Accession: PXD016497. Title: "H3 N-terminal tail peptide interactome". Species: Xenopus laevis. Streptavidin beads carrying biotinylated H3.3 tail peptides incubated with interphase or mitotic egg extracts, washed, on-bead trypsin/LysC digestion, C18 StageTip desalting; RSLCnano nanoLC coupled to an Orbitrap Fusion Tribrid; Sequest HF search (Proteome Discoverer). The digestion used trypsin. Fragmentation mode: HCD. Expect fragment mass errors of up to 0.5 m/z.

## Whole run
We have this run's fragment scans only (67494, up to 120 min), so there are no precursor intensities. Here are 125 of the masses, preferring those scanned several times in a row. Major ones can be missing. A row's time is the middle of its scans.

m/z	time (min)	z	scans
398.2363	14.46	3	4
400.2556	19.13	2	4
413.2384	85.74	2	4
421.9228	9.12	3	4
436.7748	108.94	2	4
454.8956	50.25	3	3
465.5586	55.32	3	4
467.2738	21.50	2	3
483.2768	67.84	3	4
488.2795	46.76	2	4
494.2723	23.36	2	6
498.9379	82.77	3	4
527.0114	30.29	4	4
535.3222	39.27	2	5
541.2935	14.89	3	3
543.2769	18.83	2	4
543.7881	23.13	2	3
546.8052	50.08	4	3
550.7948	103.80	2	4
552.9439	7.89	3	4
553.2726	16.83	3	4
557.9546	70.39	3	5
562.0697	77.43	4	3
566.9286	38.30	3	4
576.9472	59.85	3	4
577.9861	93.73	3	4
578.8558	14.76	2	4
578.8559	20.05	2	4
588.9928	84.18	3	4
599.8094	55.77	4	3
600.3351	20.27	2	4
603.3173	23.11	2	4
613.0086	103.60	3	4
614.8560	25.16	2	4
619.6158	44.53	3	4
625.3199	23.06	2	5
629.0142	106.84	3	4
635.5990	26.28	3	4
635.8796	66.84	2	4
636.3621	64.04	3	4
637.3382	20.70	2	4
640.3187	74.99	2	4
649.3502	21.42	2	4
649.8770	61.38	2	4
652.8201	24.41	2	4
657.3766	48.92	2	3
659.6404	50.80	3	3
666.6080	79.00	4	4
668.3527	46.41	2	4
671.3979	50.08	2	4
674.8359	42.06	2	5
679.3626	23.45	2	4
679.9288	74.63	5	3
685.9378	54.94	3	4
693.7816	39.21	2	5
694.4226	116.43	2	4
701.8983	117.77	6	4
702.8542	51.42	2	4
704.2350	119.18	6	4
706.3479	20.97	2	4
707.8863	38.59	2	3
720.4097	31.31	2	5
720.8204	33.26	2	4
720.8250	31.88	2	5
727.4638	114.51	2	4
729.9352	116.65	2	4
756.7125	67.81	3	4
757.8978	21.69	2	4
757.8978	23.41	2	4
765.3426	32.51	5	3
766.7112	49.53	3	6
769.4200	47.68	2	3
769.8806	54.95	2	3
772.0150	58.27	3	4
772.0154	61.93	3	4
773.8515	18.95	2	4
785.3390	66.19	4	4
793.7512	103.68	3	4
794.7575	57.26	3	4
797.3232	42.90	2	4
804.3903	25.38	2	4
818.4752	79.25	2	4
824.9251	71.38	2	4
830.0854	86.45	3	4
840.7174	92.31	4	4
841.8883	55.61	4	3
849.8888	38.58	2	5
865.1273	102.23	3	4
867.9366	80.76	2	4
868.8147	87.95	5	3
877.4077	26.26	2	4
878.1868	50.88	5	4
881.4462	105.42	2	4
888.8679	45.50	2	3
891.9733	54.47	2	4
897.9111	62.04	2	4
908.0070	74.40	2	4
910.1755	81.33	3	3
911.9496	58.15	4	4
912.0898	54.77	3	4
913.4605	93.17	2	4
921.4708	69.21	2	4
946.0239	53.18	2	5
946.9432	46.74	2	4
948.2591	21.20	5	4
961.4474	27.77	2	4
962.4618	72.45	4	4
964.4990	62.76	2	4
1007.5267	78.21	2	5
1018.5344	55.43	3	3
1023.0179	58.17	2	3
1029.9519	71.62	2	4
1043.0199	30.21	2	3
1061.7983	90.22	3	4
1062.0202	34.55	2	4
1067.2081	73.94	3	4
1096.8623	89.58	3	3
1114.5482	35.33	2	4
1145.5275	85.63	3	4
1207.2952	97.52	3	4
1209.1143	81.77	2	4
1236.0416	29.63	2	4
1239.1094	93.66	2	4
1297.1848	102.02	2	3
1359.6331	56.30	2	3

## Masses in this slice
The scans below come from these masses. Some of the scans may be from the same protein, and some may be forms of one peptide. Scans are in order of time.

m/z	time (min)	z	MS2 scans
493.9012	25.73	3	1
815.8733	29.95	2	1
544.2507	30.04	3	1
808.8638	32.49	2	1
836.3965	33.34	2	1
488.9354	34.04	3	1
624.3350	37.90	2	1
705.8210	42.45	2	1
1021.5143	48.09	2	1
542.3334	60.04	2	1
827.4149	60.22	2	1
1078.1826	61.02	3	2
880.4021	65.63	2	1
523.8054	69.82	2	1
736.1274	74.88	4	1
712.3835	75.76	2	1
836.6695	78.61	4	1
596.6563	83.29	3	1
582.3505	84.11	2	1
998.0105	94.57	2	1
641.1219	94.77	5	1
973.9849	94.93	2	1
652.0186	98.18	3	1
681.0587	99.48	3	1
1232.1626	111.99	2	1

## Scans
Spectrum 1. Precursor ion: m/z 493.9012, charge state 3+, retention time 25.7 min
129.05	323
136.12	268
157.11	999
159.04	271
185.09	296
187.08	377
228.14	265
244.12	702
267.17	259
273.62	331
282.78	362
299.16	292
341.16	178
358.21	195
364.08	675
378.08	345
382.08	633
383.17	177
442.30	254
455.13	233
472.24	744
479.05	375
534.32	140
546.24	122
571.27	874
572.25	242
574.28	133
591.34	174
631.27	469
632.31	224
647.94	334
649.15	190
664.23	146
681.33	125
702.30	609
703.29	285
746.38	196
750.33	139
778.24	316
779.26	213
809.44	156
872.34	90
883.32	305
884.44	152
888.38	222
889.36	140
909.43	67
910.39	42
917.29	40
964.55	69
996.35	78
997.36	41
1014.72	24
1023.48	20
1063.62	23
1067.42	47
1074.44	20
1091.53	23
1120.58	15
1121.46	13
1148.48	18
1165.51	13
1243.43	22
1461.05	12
What each peak is: {"y2 +PK": 244.12, "y3 +N": 358.21, "y4 +N": 472.24, "y5 +V": 571.27, "y6 +M": 702.30, "y8 +GE": 888.38, "b2 +EH": 267.17, "b3 +D": 382.08, "b4 +P": 479.05, "b7 +IGE": 778.24, "b8 +M": 909.43, "b8++": 455.13, "y1-H2O": 129.05, "y3-NH3": 341.16, "b3-H2O": 364.08, "b5-H2O": 574.28, "b6-H2O": 631.27, "a7": 750.33, "b3 isotope": 383.17, "y5 isotope": 572.25, "b6-H2O isotope": 632.31, "y6 isotope": 703.29, "y8 isotope": 889.36, "b8 isotope": 910.39}
Hits:
1. EHDPIGEMVNNPK | 0.99
From: Exportin-2 (cse1l, Q6GMY9)

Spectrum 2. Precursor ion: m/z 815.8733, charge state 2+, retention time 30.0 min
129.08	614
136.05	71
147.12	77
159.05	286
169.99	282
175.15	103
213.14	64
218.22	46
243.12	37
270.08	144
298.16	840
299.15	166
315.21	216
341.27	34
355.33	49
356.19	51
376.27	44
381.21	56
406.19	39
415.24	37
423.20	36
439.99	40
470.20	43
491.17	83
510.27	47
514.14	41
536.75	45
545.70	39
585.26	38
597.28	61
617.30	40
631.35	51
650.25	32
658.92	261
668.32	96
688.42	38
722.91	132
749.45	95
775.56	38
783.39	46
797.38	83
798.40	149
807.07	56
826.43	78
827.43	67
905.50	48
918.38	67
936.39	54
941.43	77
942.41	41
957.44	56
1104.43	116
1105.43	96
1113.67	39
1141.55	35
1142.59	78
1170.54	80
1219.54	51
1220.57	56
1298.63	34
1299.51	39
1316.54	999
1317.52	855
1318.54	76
What each peak is: {"y1 +K": 147.12, "y2 +A": 218.22, "y3 +Y": 381.21, "y5 +SE": 597.28, "y6 +A": 668.32, "y8 +SA": 826.43, "y9 +D": 941.43, "y11 +DY": 1219.54, "y12 +P": 1316.54, "y12++": 658.92, "y13++ +K": 722.91, "b2 +WK": 315.21, "y1-H2O": 129.08, "y12-H2O": 1298.63, "y12-NH3": 1299.51, "b2-NH3": 298.16, "y10 or b10-NH3": 1104.43, "precursor-H2O++": 807.07, "Y immonium": 136.05, "y9 isotope": 942.41, "y12 isotope": 1317.52}
Hits:
1. WKPDYDSAASEYAK | 0.99
From: Gamma-soluble NSF attachment protein (napg.L, Q2VPG7)

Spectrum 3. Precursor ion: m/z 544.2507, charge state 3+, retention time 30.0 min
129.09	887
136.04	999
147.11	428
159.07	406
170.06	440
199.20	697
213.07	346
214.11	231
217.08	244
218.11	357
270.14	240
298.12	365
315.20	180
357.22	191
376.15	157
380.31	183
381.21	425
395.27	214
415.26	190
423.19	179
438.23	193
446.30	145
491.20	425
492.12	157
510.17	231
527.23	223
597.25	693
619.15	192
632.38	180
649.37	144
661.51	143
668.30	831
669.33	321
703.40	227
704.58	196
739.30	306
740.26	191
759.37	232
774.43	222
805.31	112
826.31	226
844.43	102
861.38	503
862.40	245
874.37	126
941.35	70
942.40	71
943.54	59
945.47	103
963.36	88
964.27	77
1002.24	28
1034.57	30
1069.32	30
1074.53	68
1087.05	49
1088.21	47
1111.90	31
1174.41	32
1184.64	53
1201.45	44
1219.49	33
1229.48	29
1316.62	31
The same neutral mass as scan 2, in a different charge state and at about the same time. Recurring here: scan 2's y2, y3, y5, y6, y8, y9, y11 and y12.
What each peak is: {"y1 +K": 147.11, "y2 +A": 218.11, "y3 +Y": 381.21, "y4 +E": 510.17, "y5 +S": 597.25, "y6 +A": 668.30, "y7 +A": 739.30, "y8 +S": 826.31, "y9 +D": 941.35, "y11 +DY": 1219.49, "y12 +P": 1316.62, "b2 +WK": 315.20, "b4 +PD": 527.23, "b6 +YD": 805.31, "b8 +SA": 963.36, "b9 +A": 1034.57, "y1-H2O": 129.09, "y11-H2O": 1201.45, "b2-NH3": 298.12, "b3-NH3": 395.27, "b7-H2O": 874.37, "b8-H2O": 945.47, "Y immonium": 136.04, "W immonium": 159.07, "y6 isotope": 669.33, "y7 isotope": 740.26}
Hits:
1. WKPDYDSAASEYAK | 0.99
From: Gamma-soluble NSF attachment protein (napg.L, Q2VPG7)

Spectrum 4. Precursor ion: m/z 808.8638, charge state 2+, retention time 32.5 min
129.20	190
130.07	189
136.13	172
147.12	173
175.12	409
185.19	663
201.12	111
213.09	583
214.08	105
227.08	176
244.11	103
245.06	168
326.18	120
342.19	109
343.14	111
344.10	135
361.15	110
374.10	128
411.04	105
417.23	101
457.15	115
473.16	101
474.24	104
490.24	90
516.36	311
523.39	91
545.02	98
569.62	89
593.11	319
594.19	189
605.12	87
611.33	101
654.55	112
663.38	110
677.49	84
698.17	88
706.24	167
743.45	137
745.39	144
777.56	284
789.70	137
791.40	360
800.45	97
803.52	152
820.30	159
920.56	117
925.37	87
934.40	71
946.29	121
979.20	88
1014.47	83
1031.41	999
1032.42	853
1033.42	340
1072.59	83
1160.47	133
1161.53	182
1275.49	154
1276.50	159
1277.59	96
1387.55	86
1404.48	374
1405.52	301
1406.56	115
What each peak is: {"y1 +R": 175.12, "y3 +AD": 361.15, "y4 +E": 490.24, "y5 +C": 593.11, "y6 +I": 706.24, "y7 +N": 820.30, "y8 +N": 934.40, "y9 +P": 1031.41, "y9++": 516.36, "y10 +E": 1160.47, "y11 +D": 1275.49, "y12 +E": 1404.48, "b2 +IV": 213.09, "b3 +E": 342.19, "b4 +D": 457.15, "y3-H2O": 343.14, "y3-NH3": 344.10, "y4-NH3": 473.16, "a2": 185.19, "y12 isotope": 1405.52}
Hits:
1. IVEDEPNNICEADR | 0.99
From: a variant or close relative of Exportin-2 (cse1l, Q6GMY9)

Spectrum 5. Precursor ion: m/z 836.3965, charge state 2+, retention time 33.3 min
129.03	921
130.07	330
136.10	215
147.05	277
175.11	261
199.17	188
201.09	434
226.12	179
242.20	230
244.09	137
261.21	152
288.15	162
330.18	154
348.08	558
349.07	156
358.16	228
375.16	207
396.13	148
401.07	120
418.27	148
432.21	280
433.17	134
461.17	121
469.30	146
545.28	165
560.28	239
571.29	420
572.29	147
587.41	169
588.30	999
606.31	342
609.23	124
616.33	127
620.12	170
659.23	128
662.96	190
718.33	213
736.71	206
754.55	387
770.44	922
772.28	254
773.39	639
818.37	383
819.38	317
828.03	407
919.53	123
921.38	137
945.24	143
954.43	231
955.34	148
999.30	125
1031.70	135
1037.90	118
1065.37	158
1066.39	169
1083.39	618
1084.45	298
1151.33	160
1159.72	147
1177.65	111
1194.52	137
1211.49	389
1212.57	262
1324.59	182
What each peak is: {"y1 +K": 147.05, "y2 +N": 261.21, "y3 +N": 375.16, "y8": 954.43, "y9 +E": 1083.39, "y10 +K": 1211.49, "y10++": 606.31, "y11 +L": 1324.59, "y11++": 662.96, "b2 +EA": 201.09, "b3 +F": 348.08, "b4 +L": 461.17, "b6 +KE": 718.33, "y1-H2O": 129.03, "y2-NH3": 244.09, "y3-NH3": 358.16, "y9-H2O": 1065.37, "y9-NH3": 1066.39, "y10-NH3": 1194.52, "b3-H2O": 330.18, "b5-H2O": 571.29, "b7-NH3 or y13++": 772.28, "Y immonium": 136.10, "y8 isotope": 955.34, "y9 isotope": 1084.45, "y10 isotope": 1212.57}
Hits:
1. EAFLKEAESYENNK | 0.99
From: Gamma-soluble NSF attachment protein (napg.L, Q2VPG7)

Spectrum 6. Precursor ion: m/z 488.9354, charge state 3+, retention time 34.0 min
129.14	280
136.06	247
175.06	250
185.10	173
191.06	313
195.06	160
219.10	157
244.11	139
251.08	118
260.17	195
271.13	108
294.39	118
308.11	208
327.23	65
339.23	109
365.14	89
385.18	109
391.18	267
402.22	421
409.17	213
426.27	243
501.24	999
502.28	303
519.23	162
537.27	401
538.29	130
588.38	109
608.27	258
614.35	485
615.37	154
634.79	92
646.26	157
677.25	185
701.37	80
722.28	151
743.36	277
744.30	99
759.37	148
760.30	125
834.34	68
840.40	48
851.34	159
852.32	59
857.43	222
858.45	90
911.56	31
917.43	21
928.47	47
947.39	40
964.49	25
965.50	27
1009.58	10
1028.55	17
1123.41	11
What each peak is: {"y1 +R": 175.06, "y3 +NL": 402.22, "y4 +V": 501.24, "y4++": 251.08, "y5 +L": 614.35, "y6 +E": 743.36, "y7 +N": 857.43, "y8 +A": 928.47, "b2 +HG": 195.06, "b3 +I": 308.11, "b4 +T": 409.17, "b5 +Q": 537.27, "b6 +A": 608.27, "b7 +N": 722.28, "b8 +E": 851.34, "b8++": 426.27, "b9 +L": 964.49, "b12++ +VNL": 646.26, "y2-NH3": 271.13, "y3-NH3": 385.18, "y7-NH3": 840.40, "y8-NH3": 911.56, "b4-H2O": 391.18, "b5-H2O": 519.23, "b8-NH3": 834.34, "b9-NH3": 947.39, "y4 isotope": 502.28, "b5 isotope": 538.29, "y5 isotope": 615.37, "y6 isotope": 744.30, "b8 isotope": 852.32, "y7 isotope": 858.45}
Hits:
1. HGITQANELVNLR | 0.99
From: a variant or close relative of Exportin-2 (cse1l, Q6GMY9)

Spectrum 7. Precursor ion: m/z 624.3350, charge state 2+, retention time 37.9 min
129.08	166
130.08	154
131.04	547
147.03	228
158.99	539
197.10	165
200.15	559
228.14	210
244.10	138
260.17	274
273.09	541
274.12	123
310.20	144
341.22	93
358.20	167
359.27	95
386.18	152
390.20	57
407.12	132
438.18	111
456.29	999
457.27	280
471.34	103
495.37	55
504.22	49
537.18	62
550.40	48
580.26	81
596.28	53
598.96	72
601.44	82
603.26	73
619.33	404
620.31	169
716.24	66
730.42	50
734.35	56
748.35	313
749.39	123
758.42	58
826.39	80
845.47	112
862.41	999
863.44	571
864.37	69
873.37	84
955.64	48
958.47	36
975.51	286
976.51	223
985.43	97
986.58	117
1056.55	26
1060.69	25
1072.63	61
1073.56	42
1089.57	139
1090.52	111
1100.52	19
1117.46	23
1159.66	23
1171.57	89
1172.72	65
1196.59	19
What each peak is: {"y1 +K": 147.03, "y2 +L": 260.17, "y3 +V": 359.27, "y4 +P": 456.29, "y5 +Y": 619.33, "y5++": 310.20, "y6 +E": 748.35, "y7 +N": 862.41, "y8 +I": 975.51, "y9 +N": 1089.57, "b2 +SA": 158.99, "b3 +N": 273.09, "b4 +I": 386.18, "y1-H2O": 129.08, "y3-H2O": 341.22, "y4-H2O": 438.18, "y6-H2O": 730.42, "y7-NH3": 845.47, "y8-NH3": 958.47, "y9-NH3": 1072.63, "a2": 131.04, "a4": 358.20, "y4 isotope": 457.27, "y5 isotope": 620.31, "y6 isotope": 749.39, "y7 isotope": 863.44, "y8 isotope": 976.51, "y9 isotope": 1090.52}
Hits:
1. SANINEYPVLK | 0.99
From: Exportin-2 (cse1l, Q6GMY9) (or a close relative)

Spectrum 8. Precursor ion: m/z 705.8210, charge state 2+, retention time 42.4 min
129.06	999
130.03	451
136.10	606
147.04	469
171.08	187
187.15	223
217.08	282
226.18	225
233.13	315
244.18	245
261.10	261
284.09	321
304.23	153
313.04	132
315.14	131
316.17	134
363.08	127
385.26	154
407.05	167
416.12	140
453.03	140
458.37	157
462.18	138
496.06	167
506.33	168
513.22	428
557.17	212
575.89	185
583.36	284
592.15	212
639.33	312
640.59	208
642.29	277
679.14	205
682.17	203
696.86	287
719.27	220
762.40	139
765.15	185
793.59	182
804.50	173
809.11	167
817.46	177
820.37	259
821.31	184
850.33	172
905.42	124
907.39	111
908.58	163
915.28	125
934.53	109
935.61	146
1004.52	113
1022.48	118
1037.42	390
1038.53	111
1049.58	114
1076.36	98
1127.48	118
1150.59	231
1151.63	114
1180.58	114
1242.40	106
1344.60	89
What each peak is: {"y1 +K": 147.04, "y3 +ME": 407.05, "y4 +V": 506.33, "y6 +TW": 793.59, "y7 +G": 850.33, "y9 +YN": 1127.48, "y10 +D": 1242.40, "b3 +PAD": 284.09, "b7": 719.27, "b8 +W": 905.42, "b9 +V": 1004.52, "y1-H2O": 129.06, "precursor-H2O++": 696.86, "Y immonium": 136.10}
Hits:
1. PADYNGTWVMEK | 0.99
From: Retinol-binding protein 2 (rbp2.L, A0A1L8GBG1)

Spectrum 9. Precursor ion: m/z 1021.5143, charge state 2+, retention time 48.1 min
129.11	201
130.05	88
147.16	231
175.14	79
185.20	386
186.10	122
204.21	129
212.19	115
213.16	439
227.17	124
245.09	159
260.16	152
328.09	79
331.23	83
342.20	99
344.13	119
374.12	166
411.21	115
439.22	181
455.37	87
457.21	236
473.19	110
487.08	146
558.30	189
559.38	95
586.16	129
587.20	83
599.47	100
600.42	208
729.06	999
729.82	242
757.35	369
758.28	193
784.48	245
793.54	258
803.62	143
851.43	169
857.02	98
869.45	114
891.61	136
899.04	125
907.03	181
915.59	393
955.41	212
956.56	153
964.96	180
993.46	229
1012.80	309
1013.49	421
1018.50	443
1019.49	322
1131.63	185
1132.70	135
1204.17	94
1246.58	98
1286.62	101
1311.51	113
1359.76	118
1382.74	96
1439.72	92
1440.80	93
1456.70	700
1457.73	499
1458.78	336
Compared with scan 4, the neutral mass is about 425.30 Da heavier. Recurring here: that scan's b2, b3 and b4. Moved by the same mass: scan 4's y1 to 600.42 (y5 here), y5 to 1018.50 (y9 here), y6 to 1131.63 (y10 here), y8 to 1359.76 (y12 here), y9 to 1456.70 (y13 here).
What each peak is: {"y1 +K": 147.16, "y2 +I": 260.16, "y3 +A": 331.23, "y5 +RI": 600.42, "y9": 1018.50, "y10 +I": 1131.63, "y12 +NN": 1359.76, "y13 +P": 1456.70, "y13++": 729.06, "y14++ +E": 793.54, "y17++ +VED": 964.96, "b2 +IV": 213.16, "b3 +E": 342.20, "b4 +D": 457.21, "b5 +E": 586.16, "y1-H2O": 129.11, "y13-NH3": 1439.72, "b4-H2O": 439.22, "a2": 185.20, "a5": 558.30, "y8 or y16++": 915.59, "precursor-H2O++": 1012.80, "precursor-NH3++": 1013.49, "y9 isotope": 1019.49, "y10 isotope": 1132.70, "y13-NH3 isotope": 1440.80, "y13 isotope": 1457.73}
Hits:
1. IVEDEPNNICEADRIAIK | 0.99
From: a variant or close relative of Exportin-2 (cse1l, Q6GMY9)

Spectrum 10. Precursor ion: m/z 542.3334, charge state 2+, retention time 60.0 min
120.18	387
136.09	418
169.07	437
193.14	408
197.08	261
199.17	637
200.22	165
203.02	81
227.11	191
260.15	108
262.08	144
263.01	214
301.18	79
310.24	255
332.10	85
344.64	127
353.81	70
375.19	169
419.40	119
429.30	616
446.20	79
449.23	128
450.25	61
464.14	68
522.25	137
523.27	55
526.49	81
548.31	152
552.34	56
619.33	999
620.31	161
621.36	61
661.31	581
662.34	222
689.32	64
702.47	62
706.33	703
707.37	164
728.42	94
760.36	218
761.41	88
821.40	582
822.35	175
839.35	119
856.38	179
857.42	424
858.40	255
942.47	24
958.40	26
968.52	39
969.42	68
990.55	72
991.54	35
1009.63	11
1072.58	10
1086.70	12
What each peak is: {"y4": 449.23, "y5 +V": 548.31, "y6 +L": 661.31, "y7 +V": 760.36, "y8 +P": 857.42, "y8++": 429.30, "b2 +LI": 227.11, "y2-H2O": 260.15, "a2": 199.17, "y6 isotope": 662.34, "y7 isotope": 761.41, "y8 isotope": 858.40}
Hits:
1. LIPVLVNGMK | 0.85
2. something else | 0.15
From: Transportin-1 (tnpo1.L, A0A974I5D0)

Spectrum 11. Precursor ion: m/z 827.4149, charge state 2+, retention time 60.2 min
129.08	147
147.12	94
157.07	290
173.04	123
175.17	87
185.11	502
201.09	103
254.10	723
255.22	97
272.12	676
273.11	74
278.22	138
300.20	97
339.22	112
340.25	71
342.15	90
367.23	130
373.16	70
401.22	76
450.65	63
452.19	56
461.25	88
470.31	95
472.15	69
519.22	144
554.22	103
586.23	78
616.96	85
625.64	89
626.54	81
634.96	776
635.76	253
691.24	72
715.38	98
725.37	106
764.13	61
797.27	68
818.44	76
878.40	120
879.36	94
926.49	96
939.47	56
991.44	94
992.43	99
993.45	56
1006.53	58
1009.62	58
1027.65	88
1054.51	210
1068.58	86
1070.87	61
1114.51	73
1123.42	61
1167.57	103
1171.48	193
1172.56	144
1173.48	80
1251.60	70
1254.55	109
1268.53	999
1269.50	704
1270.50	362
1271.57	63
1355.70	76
What each peak is: {"y1 +K": 147.12, "y2 +M": 278.22, "y4 +YI": 554.22, "y6 +NE": 797.27, "y7 +E": 926.49, "y9 +ST": 1114.51, "y10 +G": 1171.48, "y10++": 586.23, "y11 +P": 1268.53, "y11++": 634.96, "y12++ +L": 691.24, "b2 +AL": 185.11, "b3 +S": 272.12, "y1-H2O": 129.08, "y3-H2O": 373.16, "y11-NH3": 1251.60, "b3-H2O": 254.10, "b4-H2O": 367.23, "a2": 157.07, "y10 isotope": 1172.56, "y11 isotope": 1269.50}
Hits:
1. ALSLPGSTENEYIMK as its M+1 isotope | 0.99
From: Exportin-2 (cse1l, Q6GMY9)

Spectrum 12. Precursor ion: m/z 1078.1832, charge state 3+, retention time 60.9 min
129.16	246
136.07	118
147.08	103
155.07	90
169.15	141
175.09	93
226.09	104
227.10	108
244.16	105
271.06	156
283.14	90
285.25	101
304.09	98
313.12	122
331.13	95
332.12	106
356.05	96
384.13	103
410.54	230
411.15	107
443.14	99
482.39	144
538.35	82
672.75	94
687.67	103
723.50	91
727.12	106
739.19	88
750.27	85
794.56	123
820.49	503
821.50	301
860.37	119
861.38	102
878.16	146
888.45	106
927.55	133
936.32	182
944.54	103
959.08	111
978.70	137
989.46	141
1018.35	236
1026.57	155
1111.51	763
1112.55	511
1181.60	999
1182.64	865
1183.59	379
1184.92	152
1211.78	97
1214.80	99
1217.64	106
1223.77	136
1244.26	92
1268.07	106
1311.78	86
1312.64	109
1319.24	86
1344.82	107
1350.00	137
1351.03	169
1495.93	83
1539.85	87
What each peak is: {"y6": 723.50, "y7 +P": 820.49, "y10 +PTY": 1181.60, "y11 +Y": 1344.82, "b3 +SSE": 304.09, "b11": 1217.64, "b15++": 860.37, "b14-H2O++": 794.56, "a2": 147.08, "y1 or b2": 175.09, "b17++ or y24+++": 944.54, "Y immonium": 136.07, "y7 isotope": 821.50, "y10 isotope": 1182.64}
Hits:
1. SSEPVREDTSEMQENPAYPTYPPQPILR as its M+1 isotope | 0.90
From: a variant or close relative of Zona occludens protein 1 (LOC108712948, A0A8J1MR69)

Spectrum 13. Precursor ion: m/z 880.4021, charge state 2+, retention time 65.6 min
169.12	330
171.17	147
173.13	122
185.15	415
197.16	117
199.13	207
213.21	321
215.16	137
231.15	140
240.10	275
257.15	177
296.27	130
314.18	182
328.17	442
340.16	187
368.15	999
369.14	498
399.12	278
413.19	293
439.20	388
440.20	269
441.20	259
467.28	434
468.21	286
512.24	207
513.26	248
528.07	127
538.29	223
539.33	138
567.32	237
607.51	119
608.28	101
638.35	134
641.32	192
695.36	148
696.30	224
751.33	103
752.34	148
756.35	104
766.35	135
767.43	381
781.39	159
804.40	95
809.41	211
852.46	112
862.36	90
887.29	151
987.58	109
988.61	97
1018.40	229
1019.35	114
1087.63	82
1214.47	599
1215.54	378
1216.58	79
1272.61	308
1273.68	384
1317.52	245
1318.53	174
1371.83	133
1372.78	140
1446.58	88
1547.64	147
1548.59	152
What each peak is: {"y5": 641.32, "y6 +D": 756.35, "y7 +M": 887.29, "y8 +M": 1018.40, "y10 +PV": 1214.47, "y11 +C": 1317.52, "y12 +E": 1446.58, "y13 +T": 1547.64, "b2 +VL": 213.21, "b3 +T": 314.18, "y2-NH3": 231.15, "b3-H2O": 296.27, "b5-H2O": 528.07, "a2": 185.15, "y8 isotope": 1019.35, "y10 isotope": 1215.54, "y11 isotope": 1318.53, "y13 isotope": 1548.59}
Hits:
1. VLTECPVMMDTEYTK | 0.99
From: Exportin-2 (cse1l, Q6GMY9)

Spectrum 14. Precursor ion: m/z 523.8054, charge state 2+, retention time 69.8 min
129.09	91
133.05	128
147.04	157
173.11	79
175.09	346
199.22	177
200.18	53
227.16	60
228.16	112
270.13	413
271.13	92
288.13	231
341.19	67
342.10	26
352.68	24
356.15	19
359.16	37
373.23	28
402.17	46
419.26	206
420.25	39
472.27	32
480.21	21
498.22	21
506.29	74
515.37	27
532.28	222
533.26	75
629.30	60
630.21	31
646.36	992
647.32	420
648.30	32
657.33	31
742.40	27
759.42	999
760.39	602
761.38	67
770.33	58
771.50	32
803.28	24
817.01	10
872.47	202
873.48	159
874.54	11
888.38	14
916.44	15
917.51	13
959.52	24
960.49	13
What each peak is: {"y3 +MLR": 419.26, "y4 +L": 532.28, "y5 +N": 646.36, "y6 +I": 759.42, "y8 +SI": 959.52, "y8++": 480.21, "y3-NH3": 402.17, "y5-NH3": 629.30, "b5-NH3": 498.22, "a2": 147.04, "a4": 373.23, "y1 or b2": 175.09, "b3-H2O or y2-H2O": 270.13, "y2 or b3": 288.13, "y7 or b8": 872.47, "y3 isotope": 420.25, "y4 isotope": 533.26, "y5-NH3 isotope": 630.21, "y5 isotope": 647.32, "y6 isotope": 760.39, "y8 isotope": 960.49}
Hits:
1. SSIINLMLR | 0.99
From: Exportin-2 (cse1l, Q6GMY9)

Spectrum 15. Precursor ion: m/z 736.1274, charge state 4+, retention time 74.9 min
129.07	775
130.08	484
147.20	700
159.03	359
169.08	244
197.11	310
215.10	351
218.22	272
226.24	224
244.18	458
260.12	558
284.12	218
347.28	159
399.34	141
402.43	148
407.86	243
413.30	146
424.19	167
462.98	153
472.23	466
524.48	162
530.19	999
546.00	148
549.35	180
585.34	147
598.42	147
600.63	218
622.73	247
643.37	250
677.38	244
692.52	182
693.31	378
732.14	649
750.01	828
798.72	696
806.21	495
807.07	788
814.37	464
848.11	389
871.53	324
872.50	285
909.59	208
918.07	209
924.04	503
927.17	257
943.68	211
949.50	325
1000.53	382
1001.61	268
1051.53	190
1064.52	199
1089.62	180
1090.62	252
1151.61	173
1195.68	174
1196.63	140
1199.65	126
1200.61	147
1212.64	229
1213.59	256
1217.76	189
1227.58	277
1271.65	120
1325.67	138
What each peak is: {"y1 +K": 147.20, "y2 +A": 218.22, "y4 +LA": 402.43, "y5 +F": 549.35, "y6 +Q": 677.38, "y7 +H": 814.37, "y7++": 407.86, "y9 +FQ": 1089.62, "y10 +Q": 1217.76, "b4": 530.19, "b8": 909.59, "b12++": 692.52, "b13++ +D": 750.01, "b14++ +L": 806.21, "b16++ +LQ": 927.17, "b17++ +F": 1000.53, "b18++ +Q": 1064.52, "b20+++ +HQ": 798.72, "y1-H2O": 129.07, "y10-H2O": 1199.65, "y10-NH3": 1200.61, "y16-H2O++": 943.68}
Hits:
1. (ac)-MLSRPKPGESEEDLLQFQHQFLAAK | 0.99
From: RNA polymerase II-associated protein 1 (XELAEV_18041091mg, A0A974C1H2)

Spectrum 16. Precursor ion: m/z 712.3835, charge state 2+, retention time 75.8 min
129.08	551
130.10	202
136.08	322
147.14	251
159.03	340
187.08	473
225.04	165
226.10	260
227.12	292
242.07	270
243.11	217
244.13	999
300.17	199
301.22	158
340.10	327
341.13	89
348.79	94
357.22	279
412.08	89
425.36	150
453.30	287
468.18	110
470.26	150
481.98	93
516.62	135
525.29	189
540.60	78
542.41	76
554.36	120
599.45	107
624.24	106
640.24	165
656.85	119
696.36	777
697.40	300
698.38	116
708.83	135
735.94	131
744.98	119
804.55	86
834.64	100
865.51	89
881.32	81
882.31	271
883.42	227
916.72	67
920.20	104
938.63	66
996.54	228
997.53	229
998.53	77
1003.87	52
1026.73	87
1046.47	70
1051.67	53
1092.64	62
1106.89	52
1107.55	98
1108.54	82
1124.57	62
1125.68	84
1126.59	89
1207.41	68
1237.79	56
What each peak is: {"y1 +K": 147.14, "y2 +P": 244.13, "y3 +L": 357.22, "y4 +L": 470.26, "y5 +E": 599.45, "y6 +P": 696.36, "y6++": 348.79, "y8 +NW": 996.54, "y9 +Q": 1124.57, "y10 +L": 1237.79, "b2 +GE": 187.08, "b3 +L": 300.17, "b5 +QN": 542.41, "y1-H2O": 129.08, "y2-H2O": 226.10, "y2-NH3": 227.12, "y4-NH3": 453.30, "y7-NH3": 865.51, "y9-NH3": 1107.55, "b5-NH3": 525.29, "y6 isotope": 697.40, "y9-NH3 isotope": 1108.54}
Hits:
1. GELQNWPELLPK | 0.99
From: Transportin-1 (tnpo1.L, A0A974I5D0)

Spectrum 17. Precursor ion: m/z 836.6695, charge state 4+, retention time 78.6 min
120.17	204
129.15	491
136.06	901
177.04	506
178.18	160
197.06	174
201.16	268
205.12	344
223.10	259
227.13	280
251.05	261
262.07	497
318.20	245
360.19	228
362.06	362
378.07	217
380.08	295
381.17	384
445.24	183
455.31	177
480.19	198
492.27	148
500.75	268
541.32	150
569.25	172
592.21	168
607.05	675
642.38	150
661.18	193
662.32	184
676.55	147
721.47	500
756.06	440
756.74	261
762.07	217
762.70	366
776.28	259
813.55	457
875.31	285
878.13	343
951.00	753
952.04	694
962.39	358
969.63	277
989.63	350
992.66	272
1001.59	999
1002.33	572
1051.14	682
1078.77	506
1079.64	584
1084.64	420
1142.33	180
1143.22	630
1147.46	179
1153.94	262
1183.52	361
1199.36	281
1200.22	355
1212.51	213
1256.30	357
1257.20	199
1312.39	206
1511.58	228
What each peak is: {"y4": 541.32, "y8++": 500.75, "y10 +PD": 1212.51, "y10++": 607.05, "y13 +EAV": 1511.58, "y15++ +ED": 878.13, "y17++ +VE": 992.66, "y19++ +GD": 1078.77, "y20+++ +K": 762.07, "y21++ +L": 1199.36, "y23++ +IL": 1312.39, "y23+++": 875.31, "b2 +YS": 251.05, "b3 +E": 380.08, "b6 +IDI": 721.47, "b3-H2O": 362.06, "a2": 223.10, "Y immonium": 136.06}
Hits:
1. YSEIDIILLKGDVEEDEAVPDSEQDIRPR | 0.99
From: Transportin-1 (tnpo1.L, A0A974I5D0)

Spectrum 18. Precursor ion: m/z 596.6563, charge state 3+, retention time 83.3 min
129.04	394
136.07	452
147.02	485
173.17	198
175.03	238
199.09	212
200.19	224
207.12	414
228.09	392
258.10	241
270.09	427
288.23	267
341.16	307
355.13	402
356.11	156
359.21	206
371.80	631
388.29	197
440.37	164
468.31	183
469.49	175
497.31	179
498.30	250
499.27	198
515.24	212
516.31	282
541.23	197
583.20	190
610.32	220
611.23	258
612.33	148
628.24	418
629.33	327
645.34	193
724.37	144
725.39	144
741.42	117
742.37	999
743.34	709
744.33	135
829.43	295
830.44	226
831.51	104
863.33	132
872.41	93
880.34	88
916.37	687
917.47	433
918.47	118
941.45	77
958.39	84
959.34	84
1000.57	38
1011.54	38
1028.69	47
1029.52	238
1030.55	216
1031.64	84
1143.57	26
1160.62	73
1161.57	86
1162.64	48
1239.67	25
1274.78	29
What each peak is: {"y3 +IQK": 388.29, "y4 +Q": 516.31, "y5 +E": 645.34, "y6 +P": 742.37, "y6++": 371.80, "y7 +S": 829.43, "y8 +S": 916.37, "y9 +L": 1029.52, "y10 +M": 1160.62, "b2 +SS": 175.03, "b3 +I": 288.23, "b6 +INL": 628.24, "b8 +ML": 872.41, "b11 +SSP": 1143.57, "y1-H2O": 129.04, "y6-H2O": 724.37, "y9-H2O": 1011.54, "b3-H2O": 270.09, "b5-H2O": 497.31, "b6-H2O": 610.32, "b6-NH3": 611.23, "b7-H2O": 741.42, "b9-H2O": 941.45, "y1 or a2": 147.02, "y2-NH3 or b5++": 258.10, "y4-H2O or b5-NH3": 498.30, "b5 or y9++": 515.24, "y8 isotope": 917.47}
Hits:
1. SSIINLMLSSPEQIQK | 0.99
From: a variant or close relative of Exportin-2 (cse1l, Q6GMY9)

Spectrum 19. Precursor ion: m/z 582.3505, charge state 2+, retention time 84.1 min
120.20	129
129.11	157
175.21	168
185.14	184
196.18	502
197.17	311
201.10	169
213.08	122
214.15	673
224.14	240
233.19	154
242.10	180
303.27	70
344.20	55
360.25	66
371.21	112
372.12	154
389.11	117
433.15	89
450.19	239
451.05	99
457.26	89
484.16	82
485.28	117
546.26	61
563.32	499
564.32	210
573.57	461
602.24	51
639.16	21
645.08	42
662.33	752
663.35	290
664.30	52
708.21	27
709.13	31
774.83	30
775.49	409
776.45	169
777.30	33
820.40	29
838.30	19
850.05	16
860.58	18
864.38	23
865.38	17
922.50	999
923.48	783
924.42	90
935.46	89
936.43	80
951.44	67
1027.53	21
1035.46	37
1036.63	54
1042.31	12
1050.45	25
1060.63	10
What each peak is: {"y1 +R": 175.21, "y2 +Q": 303.27, "y3 +F": 450.19, "y4 +L": 563.32, "y5 +V": 662.33, "y6 +I": 775.49, "y7 +F": 922.50, "y8 +I": 1035.46, "b2 +QI": 242.10, "b3 +F": 389.11, "y3-NH3": 433.15, "y4-NH3": 546.26, "b2-H2O": 224.14, "b3-H2O": 371.21, "b3-NH3": 372.12, "b4-H2O": 484.16, "b4-NH3": 485.28, "a2": 214.15, "precursor-H2O++": 573.57, "F immonium": 120.20, "y3 isotope": 451.05, "y4 isotope": 564.32, "y5 isotope": 663.35, "y6 isotope": 776.45}
Hits:
1. QIFIVLFQR | 0.99
From: Exportin-2 (cse1l, Q6GMY9)

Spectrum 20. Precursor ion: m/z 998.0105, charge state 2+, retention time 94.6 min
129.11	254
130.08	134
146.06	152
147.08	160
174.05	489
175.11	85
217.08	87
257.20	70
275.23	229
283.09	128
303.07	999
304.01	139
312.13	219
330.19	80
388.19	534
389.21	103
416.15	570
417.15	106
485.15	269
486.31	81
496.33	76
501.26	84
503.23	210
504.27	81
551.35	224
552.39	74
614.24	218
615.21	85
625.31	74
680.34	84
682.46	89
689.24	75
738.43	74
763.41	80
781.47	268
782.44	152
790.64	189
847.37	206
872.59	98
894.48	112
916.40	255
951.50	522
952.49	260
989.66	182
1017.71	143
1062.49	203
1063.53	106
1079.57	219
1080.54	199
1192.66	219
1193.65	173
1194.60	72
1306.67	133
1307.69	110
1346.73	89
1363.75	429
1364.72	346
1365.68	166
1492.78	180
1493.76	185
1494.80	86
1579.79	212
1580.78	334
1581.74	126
What each peak is: {"y1 +K": 147.08, "y2 +K": 275.23, "y4 +YL": 551.35, "y5 +E": 680.34, "y6 +T": 781.47, "y7 +L": 894.48, "y8 +G": 951.50, "y9 +Q": 1079.57, "y10 +L": 1192.66, "y11 +N": 1306.67, "y12 +G": 1363.75, "y12++": 682.46, "y13 +E": 1492.78, "y14 +S": 1579.79, "y14++": 790.64, "b1 +(ac)-M": 174.05, "b2 +E": 303.07, "b3 +L": 416.15, "b4 +S": 503.23, "b6 +EG": 689.24, "b8 +NL": 916.40, "y1-H2O": 129.11, "y2-H2O": 257.20, "y6-H2O": 763.41, "y12-NH3": 1346.73, "b4-H2O": 485.15, "b5-H2O": 614.24, "a1": 146.06, "a3 or y3": 388.19, "b3 isotope": 417.15, "b4-H2O isotope": 486.31, "b4 isotope": 504.27, "y4 isotope": 552.39, "b5-H2O isotope": 615.21, "y6 isotope": 782.44, "y8 isotope": 952.49, "y10 isotope": 1193.65, "y11 isotope": 1307.69, "y12 isotope": 1364.72, "y13 isotope": 1493.76}
Hits:
1. (ac)-MELSEGNLQGLTEYLKK | 0.99
From: Exportin-2 (cse1l, Q6GMY9)

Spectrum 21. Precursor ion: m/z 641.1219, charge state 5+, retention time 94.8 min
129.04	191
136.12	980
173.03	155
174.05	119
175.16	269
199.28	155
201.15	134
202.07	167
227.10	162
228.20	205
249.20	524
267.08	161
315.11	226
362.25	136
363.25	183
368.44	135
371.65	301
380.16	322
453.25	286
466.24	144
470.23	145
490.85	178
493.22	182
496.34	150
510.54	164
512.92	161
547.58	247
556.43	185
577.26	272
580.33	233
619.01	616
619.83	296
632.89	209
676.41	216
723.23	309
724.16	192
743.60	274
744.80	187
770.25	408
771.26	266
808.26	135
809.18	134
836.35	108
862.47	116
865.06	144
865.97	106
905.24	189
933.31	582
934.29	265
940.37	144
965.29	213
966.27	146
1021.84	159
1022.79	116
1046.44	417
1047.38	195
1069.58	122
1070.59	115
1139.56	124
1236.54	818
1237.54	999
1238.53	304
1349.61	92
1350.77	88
What each peak is: {"y1 +R": 175.16, "y3 +YK": 466.24, "y5 +EQ": 723.23, "y5++": 362.25, "y6 +I": 836.35, "y7++ +C": 470.23, "y9 +AE": 1139.56, "y10 +P": 1236.54, "y10++": 619.01, "y11 +L": 1349.61, "y13++ +EH": 808.26, "y14++ +I": 865.06, "y16++ +SI": 965.29, "y17++ +N": 1021.84, "b7": 770.25, "b8 +Y": 933.31, "b9 +L": 1046.44, "b10++ +L": 580.33, "y18-H2O++": 1069.58, "y4-NH3 or y14+++": 577.26, "Y immonium": 136.12, "b8 isotope": 934.29, "b9 isotope": 1047.38, "y11 isotope": 1350.77}
Hits:
1. ANDHQGFYLLNSIIEHLPAECIEQYKR | 0.99
From: Exportin-2 (cse1l, Q6GMY9)

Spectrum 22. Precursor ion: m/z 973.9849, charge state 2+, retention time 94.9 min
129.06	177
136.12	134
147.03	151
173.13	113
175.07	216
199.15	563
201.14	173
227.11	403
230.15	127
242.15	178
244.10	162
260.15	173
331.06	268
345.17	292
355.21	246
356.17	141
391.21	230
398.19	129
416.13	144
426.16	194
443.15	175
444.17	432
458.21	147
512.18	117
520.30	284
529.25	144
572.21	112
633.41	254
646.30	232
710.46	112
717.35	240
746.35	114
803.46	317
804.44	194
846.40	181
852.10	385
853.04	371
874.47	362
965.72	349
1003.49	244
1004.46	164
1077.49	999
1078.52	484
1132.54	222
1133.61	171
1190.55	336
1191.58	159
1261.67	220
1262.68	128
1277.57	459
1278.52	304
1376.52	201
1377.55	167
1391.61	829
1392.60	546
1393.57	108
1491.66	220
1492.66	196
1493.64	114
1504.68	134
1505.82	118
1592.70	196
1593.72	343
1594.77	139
What each peak is: {"y1 +K": 147.03, "y2 +L": 260.15, "y3 +M": 391.21, "y4 +E": 520.30, "y5 +L": 633.41, "y7 +GL": 803.46, "y8 +A": 874.47, "y9 +E": 1003.49, "y10 +E": 1132.54, "y11 +E": 1261.67, "y12 +D": 1376.52, "y13 +D": 1491.66, "y14 +T": 1592.70, "b2 +LL": 227.11, "b3 +Q": 355.21, "y1-H2O": 129.06, "y2-H2O": 242.15, "a2": 199.15, "y6 or y13++": 746.35, "y7 isotope": 804.44, "y9 isotope": 1004.46, "y10 isotope": 1133.61, "y11 isotope": 1262.68, "y12 isotope": 1377.55, "y13 isotope": 1492.66}
Hits:
1. LLQTDDEEEAGLLEMLK | 0.99
From: a variant or close relative of Exportin-2 (cse1l, Q6GMY9)

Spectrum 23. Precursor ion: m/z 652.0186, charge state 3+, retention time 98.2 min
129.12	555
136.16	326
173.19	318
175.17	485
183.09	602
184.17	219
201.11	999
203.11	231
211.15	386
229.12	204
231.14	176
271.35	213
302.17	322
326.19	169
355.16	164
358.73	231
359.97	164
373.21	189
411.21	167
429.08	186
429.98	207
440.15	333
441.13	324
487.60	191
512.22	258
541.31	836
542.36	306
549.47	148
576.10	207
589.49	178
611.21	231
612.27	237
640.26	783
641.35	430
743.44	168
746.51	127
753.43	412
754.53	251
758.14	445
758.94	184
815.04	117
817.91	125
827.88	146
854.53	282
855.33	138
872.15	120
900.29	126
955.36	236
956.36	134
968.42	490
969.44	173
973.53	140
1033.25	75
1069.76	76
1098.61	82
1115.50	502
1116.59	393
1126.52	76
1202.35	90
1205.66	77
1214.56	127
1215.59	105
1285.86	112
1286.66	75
What each peak is: {"y1 +R": 175.17, "y4 +GHA": 440.15, "y5 +T": 541.31, "y5++": 271.35, "y6 +V": 640.26, "y7 +L": 753.43, "y8 +T": 854.53, "y9 +N": 968.42, "y10 +F": 1115.50, "y11 +V": 1214.56, "y15++": 815.04, "y16+++ +P": 576.10, "b2 +DL": 229.12, "b3 +P": 326.19, "b14++": 758.14, "y10-H2O++": 549.47, "a2": 201.11, "a5": 512.22, "y5 isotope": 542.36, "y6 isotope": 641.35, "y7 isotope": 754.53, "y8 isotope": 855.33, "y9 isotope": 969.44, "y10 isotope": 1116.59, "y11 isotope": 1215.59}
Hits:
1. DLPITEAVFNTLVTGHAR | 0.99
From: Leucine-rich PPR motif-containing protein, mitochondrial (lrpprc.L, A0A974CVR5)

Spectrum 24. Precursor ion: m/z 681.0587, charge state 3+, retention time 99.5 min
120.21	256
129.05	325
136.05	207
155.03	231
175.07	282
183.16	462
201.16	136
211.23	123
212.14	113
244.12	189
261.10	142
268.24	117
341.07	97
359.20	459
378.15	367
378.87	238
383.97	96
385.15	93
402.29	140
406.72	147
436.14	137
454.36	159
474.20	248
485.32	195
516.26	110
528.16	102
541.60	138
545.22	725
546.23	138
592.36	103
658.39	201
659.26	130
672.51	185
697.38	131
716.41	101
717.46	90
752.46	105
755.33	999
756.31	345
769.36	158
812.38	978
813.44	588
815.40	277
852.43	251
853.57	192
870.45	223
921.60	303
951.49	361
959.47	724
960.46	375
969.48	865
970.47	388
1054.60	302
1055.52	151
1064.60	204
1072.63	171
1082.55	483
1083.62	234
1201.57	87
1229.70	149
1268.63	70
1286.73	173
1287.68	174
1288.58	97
What each peak is: {"y1 +R": 175.07, "y3 +IA": 359.20, "y4 +D": 474.20, "y5 +A": 545.22, "y6 +I": 658.39, "y7 +P": 755.33, "y7++": 378.15, "y8 +G": 812.38, "y8++": 406.72, "y9 +F": 959.47, "y10 +I": 1072.63, "b2 +EA": 201.16, "b8": 870.45, "b8++": 436.14, "b9 +V": 969.48, "b9++": 485.32, "b10 +I": 1082.55, "b11 +F": 1229.70, "b12 +G": 1286.73, "y3-H2O": 341.07, "b8-H2O": 852.43, "b9-H2O": 951.49, "b10-H2O": 1064.60, "b12-H2O": 1268.63, "y5 isotope": 546.23, "y7 isotope": 756.31, "y8 isotope": 813.44, "y9 isotope": 960.46, "b9 isotope": 970.47, "b10 isotope": 1083.62, "b12 isotope": 1287.68}
Hits:
1. EAGFLRPVVIFGPIADIAR | 0.99
From: Zona occludens protein 1 (LOC108712948, A0A8J1MR69)

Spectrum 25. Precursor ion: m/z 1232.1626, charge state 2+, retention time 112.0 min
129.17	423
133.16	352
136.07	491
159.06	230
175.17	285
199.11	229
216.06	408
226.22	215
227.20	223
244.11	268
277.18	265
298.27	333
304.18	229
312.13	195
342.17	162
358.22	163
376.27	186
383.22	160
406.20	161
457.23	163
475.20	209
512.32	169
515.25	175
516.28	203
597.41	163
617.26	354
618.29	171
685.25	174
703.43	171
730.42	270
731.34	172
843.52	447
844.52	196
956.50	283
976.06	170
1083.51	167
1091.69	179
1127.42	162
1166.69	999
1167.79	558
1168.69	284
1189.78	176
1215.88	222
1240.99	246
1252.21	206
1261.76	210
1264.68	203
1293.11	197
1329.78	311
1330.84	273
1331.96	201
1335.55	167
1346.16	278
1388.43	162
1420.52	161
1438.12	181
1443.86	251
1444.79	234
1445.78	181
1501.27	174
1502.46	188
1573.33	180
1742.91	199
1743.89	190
What each peak is: {"y1 +R": 175.17, "y2 +E": 304.18, "y4 +LV": 516.28, "y5 +T": 617.26, "y6 +L": 730.42, "y7 +L": 843.52, "y8 +L": 956.50, "y10 +PL": 1166.69, "y11 +Y": 1329.78, "y12 +N": 1443.86, "y15 +GNQ": 1742.91, "b2 +YL": 277.18, "b3 +E": 406.20, "b4-H2O": 475.20, "b6-H2O": 703.43, "y5 isotope": 618.29, "y7 isotope": 844.52, "y10 isotope": 1167.79, "y11 isotope": 1330.84, "y12 isotope": 1444.79, "y15 isotope": 1743.89}
Hits:
1. YLESVEGNQNYPLLLLTLVER | 0.99
From: Exportin-2 (cse1l, Q6GMY9)

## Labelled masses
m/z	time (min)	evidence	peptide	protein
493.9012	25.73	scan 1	EHDPIGEMVNNPK	cse1l
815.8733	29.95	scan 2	WKPDYDSAASEYAK	napg.L
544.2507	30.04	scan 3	WKPDYDSAASEYAK	napg.L
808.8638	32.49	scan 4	IVEDEPNNICEADR	a variant or close relative of cse1l
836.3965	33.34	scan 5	EAFLKEAESYENNK	napg.L
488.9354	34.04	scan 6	HGITQANELVNLR	a variant or close relative of cse1l
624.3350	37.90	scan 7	SANINEYPVLK	cse1l (or a close relative)
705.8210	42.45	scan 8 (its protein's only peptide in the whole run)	PADYNGTWVMEK	rbp2.L (rests on one peptide)
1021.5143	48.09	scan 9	IVEDEPNNICEADRIAIK	a variant or close relative of cse1l
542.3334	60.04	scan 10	LIPVLVNGMK	tnpo1.L
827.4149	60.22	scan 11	ALSLPGSTENEYIMK as its M+1 isotope	cse1l
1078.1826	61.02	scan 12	SSEPVREDTSEMQENPAYPTYPPQPILR as its M+1 isotope	a variant or close relative of Zona occludens protein 1 (A0A8J1MR69)
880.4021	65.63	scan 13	VLTECPVMMDTEYTK	cse1l
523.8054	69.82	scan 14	SSIINLMLR	cse1l
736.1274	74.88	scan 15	(ac)-MLSRPKPGESEEDLLQFQHQFLAAK	RNA polymerase II-associated protein 1 (A0A974C1H2)
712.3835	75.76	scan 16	GELQNWPELLPK	tnpo1.L
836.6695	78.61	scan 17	YSEIDIILLKGDVEEDEAVPDSEQDIRPR	tnpo1.L
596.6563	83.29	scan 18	SSIINLMLSSPEQIQK	a variant or close relative of cse1l
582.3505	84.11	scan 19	QIFIVLFQR	cse1l
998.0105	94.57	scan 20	(ac)-MELSEGNLQGLTEYLKK	cse1l
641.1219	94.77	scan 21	ANDHQGFYLLNSIIEHLPAECIEQYKR	cse1l
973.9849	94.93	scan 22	LLQTDDEEEAGLLEMLK	a variant or close relative of cse1l
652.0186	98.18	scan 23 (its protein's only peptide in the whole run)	DLPITEAVFNTLVTGHAR	lrpprc.L (rests on one peptide)
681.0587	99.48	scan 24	EAGFLRPVVIFGPIADIAR	Zona occludens protein 1 (A0A8J1MR69)
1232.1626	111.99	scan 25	YLESVEGNQNYPLLLLTLVER	cse1l

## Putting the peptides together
- Scans 1, 4, 6, 7, 9, 11, 13, 14, 18, 19, 20, 21, 22 and 25: 14 peptides of Exportin-2 (cse1l, Q6GMY9) or of its close relatives.
- Scans 2, 3 and 5: 2 peptides of Gamma-soluble NSF attachment protein (napg.L, Q2VPG7). These scans cover residues 27-40 and 56-69 of its 314 residues.
- Scans 10, 16 and 17: 3 peptides of Transportin-1 (tnpo1.L, A0A974I5D0). These scans cover residues 121-132 and 300-338 of its 891 residues.
- Scans 12 and 24: 2 peptides of Zona occludens protein 1 (LOC108712948, A0A8J1MR69) or of its close relatives.